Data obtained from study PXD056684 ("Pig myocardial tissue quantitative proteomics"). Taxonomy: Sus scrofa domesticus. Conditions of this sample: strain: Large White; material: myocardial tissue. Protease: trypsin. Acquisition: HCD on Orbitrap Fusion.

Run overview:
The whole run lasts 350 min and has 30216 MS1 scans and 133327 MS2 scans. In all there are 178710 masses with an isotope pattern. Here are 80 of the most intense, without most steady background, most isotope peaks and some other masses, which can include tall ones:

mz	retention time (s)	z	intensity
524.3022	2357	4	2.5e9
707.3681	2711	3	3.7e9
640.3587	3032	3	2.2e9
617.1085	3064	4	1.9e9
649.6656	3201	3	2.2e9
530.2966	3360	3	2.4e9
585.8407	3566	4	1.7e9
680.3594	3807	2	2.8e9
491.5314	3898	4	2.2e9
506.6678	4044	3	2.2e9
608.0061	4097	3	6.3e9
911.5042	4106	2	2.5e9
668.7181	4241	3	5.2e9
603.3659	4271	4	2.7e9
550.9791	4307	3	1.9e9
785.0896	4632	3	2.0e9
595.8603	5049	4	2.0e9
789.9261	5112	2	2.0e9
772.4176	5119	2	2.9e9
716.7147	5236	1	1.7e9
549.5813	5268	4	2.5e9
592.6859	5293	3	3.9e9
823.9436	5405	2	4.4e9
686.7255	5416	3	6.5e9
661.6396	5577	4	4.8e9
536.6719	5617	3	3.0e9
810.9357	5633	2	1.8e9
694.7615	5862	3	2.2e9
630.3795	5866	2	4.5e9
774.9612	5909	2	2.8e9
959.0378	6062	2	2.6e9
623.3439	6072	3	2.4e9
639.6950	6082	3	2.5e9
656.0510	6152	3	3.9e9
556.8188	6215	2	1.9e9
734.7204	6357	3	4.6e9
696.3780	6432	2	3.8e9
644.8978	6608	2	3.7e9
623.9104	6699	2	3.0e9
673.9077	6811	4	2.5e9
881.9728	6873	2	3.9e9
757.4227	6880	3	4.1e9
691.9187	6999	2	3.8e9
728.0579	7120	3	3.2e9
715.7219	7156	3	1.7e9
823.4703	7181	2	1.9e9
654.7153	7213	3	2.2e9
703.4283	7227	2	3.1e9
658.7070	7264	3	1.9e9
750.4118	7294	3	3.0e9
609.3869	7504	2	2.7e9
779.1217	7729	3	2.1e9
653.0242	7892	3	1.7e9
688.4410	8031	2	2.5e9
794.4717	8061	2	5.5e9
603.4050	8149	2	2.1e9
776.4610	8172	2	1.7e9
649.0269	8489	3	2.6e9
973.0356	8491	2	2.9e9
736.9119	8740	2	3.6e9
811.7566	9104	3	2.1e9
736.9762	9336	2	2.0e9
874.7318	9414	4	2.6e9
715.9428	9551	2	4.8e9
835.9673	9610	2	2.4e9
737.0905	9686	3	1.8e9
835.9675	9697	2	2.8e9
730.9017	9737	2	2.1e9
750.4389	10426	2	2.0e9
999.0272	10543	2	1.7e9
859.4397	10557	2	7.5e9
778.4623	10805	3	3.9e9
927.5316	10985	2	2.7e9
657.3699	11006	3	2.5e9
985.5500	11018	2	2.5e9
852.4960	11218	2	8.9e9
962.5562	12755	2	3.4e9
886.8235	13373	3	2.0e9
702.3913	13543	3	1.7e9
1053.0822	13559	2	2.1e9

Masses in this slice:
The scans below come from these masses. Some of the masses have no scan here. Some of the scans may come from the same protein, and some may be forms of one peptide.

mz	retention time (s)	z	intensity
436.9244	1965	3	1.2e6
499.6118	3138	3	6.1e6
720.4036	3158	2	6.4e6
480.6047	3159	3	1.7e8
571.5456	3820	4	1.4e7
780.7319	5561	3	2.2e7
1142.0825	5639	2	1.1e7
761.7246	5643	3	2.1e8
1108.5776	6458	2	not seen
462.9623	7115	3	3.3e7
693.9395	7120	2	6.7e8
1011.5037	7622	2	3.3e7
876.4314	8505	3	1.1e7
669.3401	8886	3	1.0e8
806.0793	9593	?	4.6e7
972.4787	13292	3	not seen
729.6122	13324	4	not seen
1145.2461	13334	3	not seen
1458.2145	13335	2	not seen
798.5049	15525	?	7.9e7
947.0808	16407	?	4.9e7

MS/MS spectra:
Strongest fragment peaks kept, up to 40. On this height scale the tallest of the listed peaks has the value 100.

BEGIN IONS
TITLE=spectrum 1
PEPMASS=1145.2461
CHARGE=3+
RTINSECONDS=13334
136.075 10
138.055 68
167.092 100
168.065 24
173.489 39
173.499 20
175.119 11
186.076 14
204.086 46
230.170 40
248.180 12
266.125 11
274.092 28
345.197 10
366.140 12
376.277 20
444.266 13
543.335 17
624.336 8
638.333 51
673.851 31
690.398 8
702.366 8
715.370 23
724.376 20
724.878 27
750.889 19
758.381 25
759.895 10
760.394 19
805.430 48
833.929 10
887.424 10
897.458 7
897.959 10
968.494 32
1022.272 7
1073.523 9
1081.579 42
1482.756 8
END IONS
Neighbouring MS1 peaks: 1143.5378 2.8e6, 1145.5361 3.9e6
Call: (tmt)-DVVFDYLH(cam)ATAFQGTPLAQSVEGPSENVR
Est. probability: 75%
Also possible: none
Protein: Cytochrome b-c1 complex subunit 1, mitochondrial (UQCRC1, A0A8D1YHY6), if the peptide is right
Explained peaks:
136.075  immonium Y
175.119  y1
230.170  tag ion
266.125  internal H(cam)A
345.197  b1
444.266  b2
543.335  b3
638.333  b8 2+
673.851  b9 2+
690.398  b4
715.370  b10-H2O 2+
724.376  b10 2+
724.878  b10 2+ 13C
750.889  b11-H2O 2+
758.381  y7
759.895  b11 2+
760.394  b11 2+ 13C
805.430  b5
887.424  y8
897.458  b13 2+
897.959  b13 2+ 13C
968.494  b6
1073.523  y10
1081.579  b7
1482.756  y14

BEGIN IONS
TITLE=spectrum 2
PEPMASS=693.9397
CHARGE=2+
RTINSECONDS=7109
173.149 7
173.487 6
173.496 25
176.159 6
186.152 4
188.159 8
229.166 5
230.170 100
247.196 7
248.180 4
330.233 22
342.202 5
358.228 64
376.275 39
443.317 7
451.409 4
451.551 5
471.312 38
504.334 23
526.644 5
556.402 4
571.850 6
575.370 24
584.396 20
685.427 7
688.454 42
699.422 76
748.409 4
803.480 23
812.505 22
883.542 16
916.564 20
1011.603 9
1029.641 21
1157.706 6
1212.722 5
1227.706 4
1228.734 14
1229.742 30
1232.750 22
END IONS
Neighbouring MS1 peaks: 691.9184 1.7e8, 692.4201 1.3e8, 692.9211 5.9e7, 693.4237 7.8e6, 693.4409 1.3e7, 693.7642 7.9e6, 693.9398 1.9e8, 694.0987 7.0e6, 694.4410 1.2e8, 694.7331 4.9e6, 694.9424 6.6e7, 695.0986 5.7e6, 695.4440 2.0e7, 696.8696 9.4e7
Call: (tmt)-QLLDLAQK(tmt)
Est. probability: 99%
Also possible: none
Protein: Cytochrome b-c1 complex subunit 1, mitochondrial (UQCRC1, A0A8D1YHY6)
Explained peaks:
230.170  tag ion
330.233  a1
342.202  internal LLD
358.228  b1
376.275  y1
443.317  a2
471.312  b2
504.334  y2
556.402  a3
575.370  y3
584.396  b3
685.427  precursor-NH3 2+
688.454  y4
699.422  b4
803.480  y5
812.505  b5
883.542  b6
916.564  y6
1011.603  b7
1029.641  y7

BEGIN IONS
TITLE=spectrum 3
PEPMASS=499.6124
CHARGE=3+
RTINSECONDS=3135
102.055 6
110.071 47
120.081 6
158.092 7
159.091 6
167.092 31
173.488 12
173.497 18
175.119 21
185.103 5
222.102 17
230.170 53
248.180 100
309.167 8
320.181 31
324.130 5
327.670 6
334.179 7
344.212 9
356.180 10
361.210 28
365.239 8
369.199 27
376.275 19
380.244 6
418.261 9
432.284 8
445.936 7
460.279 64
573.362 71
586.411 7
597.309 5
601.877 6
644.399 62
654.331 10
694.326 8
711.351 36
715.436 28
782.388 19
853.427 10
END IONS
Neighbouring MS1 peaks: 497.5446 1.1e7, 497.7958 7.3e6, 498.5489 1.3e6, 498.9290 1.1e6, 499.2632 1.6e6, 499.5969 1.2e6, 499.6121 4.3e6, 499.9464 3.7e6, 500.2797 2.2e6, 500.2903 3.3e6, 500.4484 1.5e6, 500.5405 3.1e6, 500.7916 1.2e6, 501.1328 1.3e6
Call: (tmt)-MVLAAAGGVEH(cam)R
Est. probability: 90%
Also possible: none
Protein: Cytochrome b-c1 complex subunit 1, mitochondrial (UQCRC1, A0A8D1YHY6)
Explained peaks:
102.055  immonium E
110.071  immonium H
158.092  y1-NH3
175.119  y1
185.103  y2 2+
230.170  tag ion
324.130  internal EH(cam)
327.670  y5 2+
356.180  y6 2+
361.210  b1
369.199  y2
432.284  a2
460.279  b2
573.362  b3
597.309  y4
644.399  b4
654.331  y5
694.326  y6-NH3
711.351  y6
715.436  b5
782.388  y7
853.427  y8

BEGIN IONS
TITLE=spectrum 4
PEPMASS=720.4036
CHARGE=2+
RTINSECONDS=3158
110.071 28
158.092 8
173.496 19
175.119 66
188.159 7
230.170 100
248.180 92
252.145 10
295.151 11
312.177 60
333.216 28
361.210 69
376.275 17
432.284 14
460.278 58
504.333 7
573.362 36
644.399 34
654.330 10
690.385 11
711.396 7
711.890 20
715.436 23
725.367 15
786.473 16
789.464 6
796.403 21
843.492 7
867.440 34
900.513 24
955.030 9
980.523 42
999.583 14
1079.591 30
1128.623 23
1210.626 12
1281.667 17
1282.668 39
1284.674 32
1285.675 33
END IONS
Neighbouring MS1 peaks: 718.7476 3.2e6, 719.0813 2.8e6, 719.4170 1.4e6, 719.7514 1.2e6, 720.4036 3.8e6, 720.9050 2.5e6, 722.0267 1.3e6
Relative to scan 3, the neutral mass is about 57.02 Da lighter. Shared peaks include that scan's b1, b2, b3, b4, b5 and y1. Moved by the same mass: scan 3's y2 to 312.177, y6 to 654.330, y7 to 725.367, y8 to 796.403.
Call: (tmt)-MVLAAAGGVEHR
Est. probability: 99%
Also possible: none
Protein: Cytochrome b-c1 complex subunit 1, mitochondrial (UQCRC1, A0A8D1YHY6)
Explained peaks:
110.071  immonium H
158.092  y1-NH3
175.119  y1
230.170  tag ion
295.151  y2-NH3
312.177  y2
333.216  a1
361.210  b1
432.284  a2
460.278  b2
573.362  b3
644.399  b4
654.330  y6
711.396  precursor-H2O 2+
711.890  precursor-NH3 2+
715.436  b5
725.367  y7
786.473  b6
796.403  y8
843.492  b7
867.440  y9
900.513  b8
980.523  y10
999.583  b9
1079.591  y11
1128.623  b10

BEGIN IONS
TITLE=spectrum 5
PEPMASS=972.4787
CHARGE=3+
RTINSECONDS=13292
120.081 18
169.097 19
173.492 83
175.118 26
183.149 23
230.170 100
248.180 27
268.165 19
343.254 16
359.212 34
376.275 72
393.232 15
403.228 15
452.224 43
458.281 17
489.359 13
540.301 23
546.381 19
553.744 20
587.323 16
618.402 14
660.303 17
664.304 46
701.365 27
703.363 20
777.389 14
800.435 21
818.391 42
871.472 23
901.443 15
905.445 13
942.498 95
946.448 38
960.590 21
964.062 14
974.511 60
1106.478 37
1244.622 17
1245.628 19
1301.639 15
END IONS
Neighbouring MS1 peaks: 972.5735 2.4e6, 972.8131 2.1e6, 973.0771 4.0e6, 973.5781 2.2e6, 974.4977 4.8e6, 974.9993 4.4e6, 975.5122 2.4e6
Call: (tmt)-YFYDQC(cam)PAVAGLGPIEQLPDYNR
Est. probability: 99%
Also possible: none
Protein: Cytochrome b-c1 complex subunit 1, mitochondrial (UQCRC1, A0A8D1YHY6)
Explained peaks:
120.081  immonium F
175.118  y1
230.170  tag ion
268.165  internal PAV
393.232  b1
452.224  y3
540.301  b2
664.304  y5
703.363  b3
777.389  y6
818.391  b4
905.445  y7
946.448  b5
1106.478  b6
1244.622  y10
1245.628  y10 13C
1301.639  y11
Another precursor seems to contribute: (tmt)-EVENVAITALEGLK(tmt) [z=2] - y1 376.275, b2 458.281, y2 489.359, y3 546.381, b3 587.323, b4 701.365, b5 800.435, b6 871.472, y7 960.590

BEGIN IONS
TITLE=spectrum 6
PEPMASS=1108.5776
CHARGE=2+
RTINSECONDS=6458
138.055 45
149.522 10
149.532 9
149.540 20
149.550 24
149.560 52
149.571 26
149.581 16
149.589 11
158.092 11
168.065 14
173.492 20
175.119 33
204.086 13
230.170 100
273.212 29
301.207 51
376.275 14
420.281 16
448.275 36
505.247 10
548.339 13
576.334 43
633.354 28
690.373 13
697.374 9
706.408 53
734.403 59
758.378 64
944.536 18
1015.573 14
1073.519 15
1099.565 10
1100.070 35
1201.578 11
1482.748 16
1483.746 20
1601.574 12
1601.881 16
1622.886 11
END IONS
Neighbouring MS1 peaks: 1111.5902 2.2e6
Call: (tmt)-AFQGTPLAQSVEGPSENVR
Est. probability: 99%
Also possible: none
Protein: Cytochrome b-c1 complex subunit 1, mitochondrial (UQCRC1, A0A8D1YHY6)
Explained peaks:
158.092  y1-NH3
175.119  y1
230.170  tag ion
273.212  a1
301.207  b1
420.281  a2
448.275  b2
548.339  a3
576.334  b3
633.354  b4
706.408  a5
734.403  b5
758.378  y7
944.536  b7
1015.573  b8
1073.519  y10
1099.565  precursor-H2O 2+
1100.070  precursor-NH3 2+
1201.578  y11
1482.748  y14
1483.746  y14 13C

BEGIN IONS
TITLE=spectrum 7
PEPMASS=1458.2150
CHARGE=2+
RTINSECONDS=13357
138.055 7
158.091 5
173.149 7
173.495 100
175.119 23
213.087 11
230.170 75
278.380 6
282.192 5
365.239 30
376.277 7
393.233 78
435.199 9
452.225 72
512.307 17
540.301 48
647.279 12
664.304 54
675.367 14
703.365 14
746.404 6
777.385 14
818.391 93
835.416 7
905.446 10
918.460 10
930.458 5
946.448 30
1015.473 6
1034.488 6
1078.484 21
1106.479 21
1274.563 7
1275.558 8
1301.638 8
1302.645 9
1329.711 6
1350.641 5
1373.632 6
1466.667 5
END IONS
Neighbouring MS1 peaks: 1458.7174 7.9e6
Same neutral mass as scan 5, at another charge. Recurring here: scan 5's b5, b6, y1, y3, y5, y6, y7 and y11.
Call: (tmt)-YFYDQC(cam)PAVAGLGPIEQLPDYNR
Est. probability: 99%
Also possible: none
Protein: Cytochrome b-c1 complex subunit 1, mitochondrial (UQCRC1, A0A8D1YHY6)
Explained peaks:
158.091  y1-NH3
175.119  y1
213.087  internal PD
230.170  tag ion
365.239  a1
393.233  b1
435.199  y3-NH3
452.225  y3
512.307  a2
540.301  b2
647.279  y5-NH3
664.304  y5
675.367  a3
703.365  b3
777.385  y6
818.391  b4
905.446  y7
918.460  a5
946.448  b5
1034.488  y8
1078.484  a6
1106.479  b6
1274.563  b8
1275.558  b8 13C
1301.638  y11
1302.645  y11 13C
1373.632  b9

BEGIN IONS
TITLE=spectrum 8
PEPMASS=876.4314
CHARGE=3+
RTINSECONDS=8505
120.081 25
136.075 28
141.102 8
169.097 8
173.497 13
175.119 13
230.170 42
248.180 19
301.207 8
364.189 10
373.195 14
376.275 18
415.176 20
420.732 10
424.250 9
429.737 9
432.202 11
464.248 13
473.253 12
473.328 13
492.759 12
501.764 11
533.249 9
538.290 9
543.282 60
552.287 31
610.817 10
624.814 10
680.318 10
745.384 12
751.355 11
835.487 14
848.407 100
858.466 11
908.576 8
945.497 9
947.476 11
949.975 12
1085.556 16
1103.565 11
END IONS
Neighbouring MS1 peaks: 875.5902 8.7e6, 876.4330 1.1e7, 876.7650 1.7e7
Call: (tmt)-H(cam)FSSLSGTYVEDAVPAFTPC(cam)R
Est. probability: 90%
Also possible: none
Protein: Cytochrome b-c1 complex subunit 1, mitochondrial (UQCRC1, A0A8D1YHY6)
Explained peaks:
120.081  immonium F
136.075  immonium Y
141.102  internal PA-CO
169.097  internal PA
175.119  y1
230.170  tag ion
364.189  b4-H2O 2+
373.195  b4 2+
415.176  y3-NH3
420.732  b5-H2O 2+
424.250  b1
429.737  b5 2+
432.202  y3
464.248  b6-H2O 2+
473.253  b6 2+
492.759  b7-H2O 2+
501.764  b7 2+
533.249  y4
543.282  b8-H2O 2+
552.287  b8 2+
624.814  b9-H2O 2+
680.318  y5
745.384  b4
751.355  y6
848.407  y7
858.466  b5
945.497  b6
947.476  y8
1085.556  b8-H2O
1103.565  b8

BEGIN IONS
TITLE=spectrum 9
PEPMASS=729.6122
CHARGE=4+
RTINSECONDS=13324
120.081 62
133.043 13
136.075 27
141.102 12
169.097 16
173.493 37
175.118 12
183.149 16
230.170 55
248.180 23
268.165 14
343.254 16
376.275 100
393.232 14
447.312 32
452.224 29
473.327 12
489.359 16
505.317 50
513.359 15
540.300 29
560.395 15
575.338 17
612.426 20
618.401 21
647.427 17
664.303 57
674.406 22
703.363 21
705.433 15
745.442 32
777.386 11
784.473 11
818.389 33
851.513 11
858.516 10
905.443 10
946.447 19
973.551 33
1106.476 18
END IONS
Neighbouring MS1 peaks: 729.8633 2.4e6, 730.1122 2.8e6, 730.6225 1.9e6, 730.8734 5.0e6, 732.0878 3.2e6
The same neutral mass as scan 7, in a different charge state. Shared peaks include that scan's b4, b5, b6, y1, y3, y5, y6 and y7.
Call: (tmt)-YFYDQC(cam)PAVAGLGPIEQLPDYNR
Est. probability: 99%
Also possible: none
Protein: Cytochrome b-c1 complex subunit 1, mitochondrial (UQCRC1, A0A8D1YHY6)
Explained peaks:
120.081  immonium F
133.043  immonium C(cam)
136.075  immonium Y
175.118  y1
230.170  tag ion
268.165  internal PAV
393.232  b1
452.224  y3
540.300  b2
664.303  y5
703.363  b3
777.386  y6
818.389  b4
905.443  y7
946.447  b5
1106.476  b6

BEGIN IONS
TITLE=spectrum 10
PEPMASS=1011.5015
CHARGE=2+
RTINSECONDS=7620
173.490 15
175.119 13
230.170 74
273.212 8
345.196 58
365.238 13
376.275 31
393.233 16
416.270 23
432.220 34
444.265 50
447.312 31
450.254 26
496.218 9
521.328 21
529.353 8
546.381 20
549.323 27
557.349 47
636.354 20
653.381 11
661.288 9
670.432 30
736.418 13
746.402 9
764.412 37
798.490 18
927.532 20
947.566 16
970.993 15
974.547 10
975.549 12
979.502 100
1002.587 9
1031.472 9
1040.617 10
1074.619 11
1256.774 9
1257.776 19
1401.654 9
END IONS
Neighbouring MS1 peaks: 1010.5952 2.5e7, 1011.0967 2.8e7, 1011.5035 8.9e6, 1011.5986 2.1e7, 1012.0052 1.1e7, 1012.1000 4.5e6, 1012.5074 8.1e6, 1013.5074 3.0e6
Call: (tmt)-DVILQELQENDSSM(ox)R
Est. probability: 99%
Also possible: none
Protein: Cytochrome b-c1 complex subunit 1, mitochondrial (UQCRC1, A0A8D1YHY6)
Explained peaks:
175.119  y1
230.170  tag ion
345.196  b1
416.270  a2
432.220  y4-CH4SO
444.265  b2
496.218  y4
529.353  a3
557.349  b3
661.288  y6-CH4SO
670.432  b4
798.490  b5
927.532  b6
979.502  precursor-CH4SO 2+
1031.472  y9-CH4SO
1040.617  b7
1401.654  y12-CH4SO
Another precursor seems to contribute: (tmt)-YGVSQPLVSNSIVAK(tmt) [z=2] - y1 376.275, y2 447.312, b2 450.254, y3 546.381, b3 549.323, b4 636.354, b5 764.412, y7 947.566, b7 974.547, y10 1256.774

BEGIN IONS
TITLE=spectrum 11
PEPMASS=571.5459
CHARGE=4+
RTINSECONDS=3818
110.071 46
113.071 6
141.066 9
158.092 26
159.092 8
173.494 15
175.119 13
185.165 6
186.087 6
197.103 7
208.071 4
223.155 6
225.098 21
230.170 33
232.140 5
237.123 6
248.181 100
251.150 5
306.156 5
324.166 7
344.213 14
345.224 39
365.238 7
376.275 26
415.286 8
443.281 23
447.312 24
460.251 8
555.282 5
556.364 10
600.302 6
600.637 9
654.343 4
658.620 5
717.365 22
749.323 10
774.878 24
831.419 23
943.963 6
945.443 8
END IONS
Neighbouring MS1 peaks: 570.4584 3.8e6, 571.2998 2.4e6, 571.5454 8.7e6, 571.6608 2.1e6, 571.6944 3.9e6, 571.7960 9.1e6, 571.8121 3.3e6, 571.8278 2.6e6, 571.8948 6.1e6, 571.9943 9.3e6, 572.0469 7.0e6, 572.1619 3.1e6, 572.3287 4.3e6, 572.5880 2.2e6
Call: (tmt)-NALVSHLDGTTPVC(cam)EDIGR
Est. probability: 90%
Also possible: none
Protein: Cytochrome b-c1 complex subunit 1, mitochondrial (UQCRC1, A0A8D1YHY6)
Explained peaks:
110.071  immonium H
158.092  y1-NH3
175.119  y1
230.170  tag ion
232.140  y2
306.156  internal VSH-H2O
324.166  internal VSH
344.213  b1
345.224  y3
460.251  y4
749.323  y6
945.443  y8

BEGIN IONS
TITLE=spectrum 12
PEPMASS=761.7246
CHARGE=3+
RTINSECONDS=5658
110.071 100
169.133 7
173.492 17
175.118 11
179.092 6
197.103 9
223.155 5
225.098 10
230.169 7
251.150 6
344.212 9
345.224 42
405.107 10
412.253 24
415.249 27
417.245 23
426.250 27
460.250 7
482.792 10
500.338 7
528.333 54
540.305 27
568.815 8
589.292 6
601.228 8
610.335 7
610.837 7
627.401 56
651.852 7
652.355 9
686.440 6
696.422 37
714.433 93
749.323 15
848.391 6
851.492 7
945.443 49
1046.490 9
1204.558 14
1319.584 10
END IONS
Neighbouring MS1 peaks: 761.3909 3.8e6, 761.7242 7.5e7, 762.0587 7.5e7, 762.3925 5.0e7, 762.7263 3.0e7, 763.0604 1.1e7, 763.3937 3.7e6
The same neutral mass as scan 11, at another charge, but 31 min later. The peaks in common include scan 11's b1, y1, y3, y4, y6 and y8.
Call: (tmt)-NALVSHLDGTTPVC(cam)EDIGR
Est. probability: 99%
Also possible: none
Protein: Cytochrome b-c1 complex subunit 1, mitochondrial (UQCRC1, A0A8D1YHY6)
Explained peaks:
110.071  immonium H
175.118  y1
197.103  internal SH-CO
223.155  internal HL-CO
225.098  internal SH
230.169  tag ion
251.150  internal HL
344.212  b1
345.224  y3
405.107  internal C(cam)ED
415.249  b2
417.245  b6-H2O 2+
426.250  b6 2+
460.250  y4
482.792  b7 2+
500.338  a3
528.333  b3
540.305  b8 2+
568.815  b9 2+
589.292  y5
601.228  internal PVC(cam)ED
610.335  b10-H2O 2+
610.837  b10-H2O 2+ 13C
627.401  b4
686.440  a5
696.422  b5-H2O
714.433  b5
749.323  y6
848.391  y7
851.492  b6
945.443  y8
1046.490  y9
1204.558  y11
1319.584  y12

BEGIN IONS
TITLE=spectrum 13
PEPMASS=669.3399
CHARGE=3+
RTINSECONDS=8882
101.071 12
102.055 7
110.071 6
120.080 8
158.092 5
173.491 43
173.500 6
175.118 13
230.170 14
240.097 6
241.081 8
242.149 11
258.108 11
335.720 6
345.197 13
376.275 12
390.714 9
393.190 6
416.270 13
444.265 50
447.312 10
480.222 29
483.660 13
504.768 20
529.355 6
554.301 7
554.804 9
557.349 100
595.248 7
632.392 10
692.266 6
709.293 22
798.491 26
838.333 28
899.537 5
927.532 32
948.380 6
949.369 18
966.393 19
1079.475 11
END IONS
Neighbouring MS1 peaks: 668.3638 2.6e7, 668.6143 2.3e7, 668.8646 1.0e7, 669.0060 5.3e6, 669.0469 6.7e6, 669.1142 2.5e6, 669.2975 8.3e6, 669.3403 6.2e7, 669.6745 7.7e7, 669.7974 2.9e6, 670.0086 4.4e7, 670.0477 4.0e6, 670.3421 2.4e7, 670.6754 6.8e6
Against scan 10, this peptide measures about 15.99 Da lighter. Recurring here: scan 10's b1, b2, b3, b5, b6 and y1. Moved by the same mass: scan 10's y4 to 480.222.
Call: (tmt)-DVILQELQENDSSMR
Est. probability: 99%
Also possible: none
Protein: Cytochrome b-c1 complex subunit 1, mitochondrial (UQCRC1, A0A8D1YHY6)
Explained peaks:
101.071  immonium Q
102.055  immonium E
158.092  y1-NH3
175.118  y1
230.170  tag ion
240.097  internal QE-H2O
242.149  internal LQ
258.108  internal QE
345.197  b1
393.190  y3
416.270  a2
444.265  b2
480.222  y4
529.355  a3
557.349  b3
595.248  y5
692.266  y6-NH3
709.293  y6
798.491  b5
838.333  y7
899.537  a6
927.532  b6
948.380  y8-H2O
949.369  y8-NH3
966.393  y8
1079.475  y9

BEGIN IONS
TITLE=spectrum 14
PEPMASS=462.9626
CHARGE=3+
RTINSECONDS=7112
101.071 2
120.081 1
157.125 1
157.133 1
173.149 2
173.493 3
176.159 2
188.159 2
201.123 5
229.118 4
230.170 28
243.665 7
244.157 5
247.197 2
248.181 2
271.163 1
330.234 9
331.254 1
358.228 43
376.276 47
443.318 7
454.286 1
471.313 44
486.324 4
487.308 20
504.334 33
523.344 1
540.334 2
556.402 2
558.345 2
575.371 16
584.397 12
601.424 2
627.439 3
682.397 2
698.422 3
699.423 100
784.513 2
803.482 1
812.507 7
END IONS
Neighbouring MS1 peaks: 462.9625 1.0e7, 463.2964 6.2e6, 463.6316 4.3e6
Same neutral mass as scan 2, in a different charge state and at about the same time. Shared peaks include that scan's b2, b3, b4, b5, y1, y2, y3 and y5.
Call: (tmt)-QLLDLAQK(tmt)
Est. probability: 99%
Also possible: none
Protein: Cytochrome b-c1 complex subunit 1, mitochondrial (UQCRC1, A0A8D1YHY6)
Explained peaks:
101.071  immonium Q
201.123  internal LD-CO
229.118  internal LD
230.170  tag ion
244.157  y2-NH3 2+
330.234  a1
358.228  b1
376.276  y1
443.318  a2
454.286  b2-NH3
471.313  b2
486.324  y2-H2O
487.308  y2-NH3
504.334  y2
556.402  a3
558.345  y3-NH3
575.371  y3
584.397  b3
682.397  b4-NH3
699.423  b4
784.513  a5
803.482  y5
812.507  b5

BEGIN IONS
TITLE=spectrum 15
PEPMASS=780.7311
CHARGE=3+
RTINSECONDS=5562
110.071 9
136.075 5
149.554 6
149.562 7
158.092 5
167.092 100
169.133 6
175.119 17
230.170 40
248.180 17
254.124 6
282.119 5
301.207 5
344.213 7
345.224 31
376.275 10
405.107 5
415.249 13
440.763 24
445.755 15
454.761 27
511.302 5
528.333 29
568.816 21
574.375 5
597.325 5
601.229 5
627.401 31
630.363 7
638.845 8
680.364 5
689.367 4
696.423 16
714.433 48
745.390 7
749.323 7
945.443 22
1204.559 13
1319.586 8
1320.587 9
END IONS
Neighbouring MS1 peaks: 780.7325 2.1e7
Compared with scan 11, this peptide measures about 57.02 Da heavier. Recurring here: scan 11's b1, y1, y3, y6 and y8.
Call: (tmt)-NALVSH(cam)LDGTTPVC(cam)EDIGR
Est. probability: 90%
Also possible: none
Protein: Cytochrome b-c1 complex subunit 1, mitochondrial (UQCRC1, A0A8D1YHY6)
Explained peaks:
110.071  immonium H
158.092  y1-NH3
175.119  y1
230.170  tag ion
254.124  internal SH(cam)-CO
282.119  internal SH(cam)
344.213  b1
345.224  y3
405.107  internal C(cam)ED
415.249  b2
445.755  b6-H2O 2+
454.761  b6 2+
511.302  b7 2+
528.333  b3
568.816  b8 2+
597.325  b9 2+
601.229  internal PVC(cam)ED
627.401  b4
638.845  b10-H2O 2+
689.367  b11-H2O 2+
696.423  b5-H2O
714.433  b5
749.323  y6
945.443  y8
1204.559  y11
1319.586  y12
1320.587  y12 13C

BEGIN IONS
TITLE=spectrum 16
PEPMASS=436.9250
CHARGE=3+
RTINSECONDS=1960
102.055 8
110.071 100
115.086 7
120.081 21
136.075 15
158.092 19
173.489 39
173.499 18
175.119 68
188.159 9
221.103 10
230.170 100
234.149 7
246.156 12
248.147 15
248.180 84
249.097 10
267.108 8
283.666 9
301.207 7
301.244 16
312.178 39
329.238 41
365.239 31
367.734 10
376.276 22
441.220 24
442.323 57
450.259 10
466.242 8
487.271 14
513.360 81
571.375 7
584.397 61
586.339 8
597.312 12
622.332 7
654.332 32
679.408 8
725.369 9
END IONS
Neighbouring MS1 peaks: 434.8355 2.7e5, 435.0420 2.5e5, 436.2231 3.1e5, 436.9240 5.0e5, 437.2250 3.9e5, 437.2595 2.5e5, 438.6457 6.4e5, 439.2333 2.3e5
Against scan 4, this peptide measures about 131.04 Da lighter. Recurring here: that scan's y1, y2, y6 and y7. Shifted by that mass: scan 4's b2 to 329.238 (b1 here), b3 to 442.323 (b2 here), b4 to 513.360 (b3 here), b5 to 584.397 (b4 here).
Call: (tmt)-VLAAAGGVEHR
Est. probability: 99%
Also possible: none
Protein: Cytochrome b-c1 complex subunit 1, mitochondrial (UQCRC1, A0A8D1YHY6)
Explained peaks:
102.055  immonium E
110.071  immonium H
158.092  y1-NH3
175.119  y1
230.170  tag ion
249.097  internal EH-H2O
267.108  internal EH
301.244  a1
312.178  y2
329.238  b1
441.220  y3
442.323  b2
513.360  b3
584.397  b4
597.312  y5
654.332  y6
725.369  y7

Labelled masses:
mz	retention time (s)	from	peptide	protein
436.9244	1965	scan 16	(tmt)-VLAAAGGVEHR	UQCRC1
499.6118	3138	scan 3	(tmt)-MVLAAAGGVEH(cam)R	UQCRC1
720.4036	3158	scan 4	(tmt)-MVLAAAGGVEHR	UQCRC1
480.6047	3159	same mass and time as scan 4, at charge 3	(tmt)-MVLAAAGGVEHR	UQCRC1
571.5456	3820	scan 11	(tmt)-NALVSHLDGTTPVC(cam)EDIGR	UQCRC1
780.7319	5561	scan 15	(tmt)-NALVSH(cam)LDGTTPVC(cam)EDIGR	UQCRC1
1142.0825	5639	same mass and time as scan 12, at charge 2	(tmt)-NALVSHLDGTTPVC(cam)EDIGR	UQCRC1
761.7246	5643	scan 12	(tmt)-NALVSHLDGTTPVC(cam)EDIGR	UQCRC1
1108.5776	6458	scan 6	(tmt)-AFQGTPLAQSVEGPSENVR	UQCRC1
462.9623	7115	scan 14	(tmt)-QLLDLAQK(tmt)	UQCRC1
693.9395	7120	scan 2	(tmt)-QLLDLAQK(tmt)	UQCRC1
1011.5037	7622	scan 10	(tmt)-DVILQELQENDSSM(ox)R	UQCRC1
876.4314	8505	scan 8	(tmt)-H(cam)FSSLSGTYVEDAVPAFTPC(cam)R	UQCRC1
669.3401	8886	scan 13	(tmt)-DVILQELQENDSSMR	UQCRC1
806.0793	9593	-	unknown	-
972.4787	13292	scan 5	(tmt)-YFYDQC(cam)PAVAGLGPIEQLPDYNR	UQCRC1
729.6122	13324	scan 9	(tmt)-YFYDQC(cam)PAVAGLGPIEQLPDYNR	UQCRC1
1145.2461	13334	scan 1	(tmt)-DVVFDYLH(cam)ATAFQGTPLAQSVEGPSENVR (uncertain)	UQCRC1, if the peptide is right
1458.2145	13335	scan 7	(tmt)-YFYDQC(cam)PAVAGLGPIEQLPDYNR	UQCRC1
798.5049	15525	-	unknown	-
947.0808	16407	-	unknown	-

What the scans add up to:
- Scans 2, 3, 4, 5, 6, 7, 8, 9, 10, 11, 12, 13, 14, 15 and 16: 8 peptides of Cytochrome b-c1 complex subunit 1, mitochondrial (UQCRC1, A0A8D1YHY6). These scans cover residues 167-181, 192-210, 230-270, 444-462 and 495-517 of its 527 residues. Scan 1 may belong here too.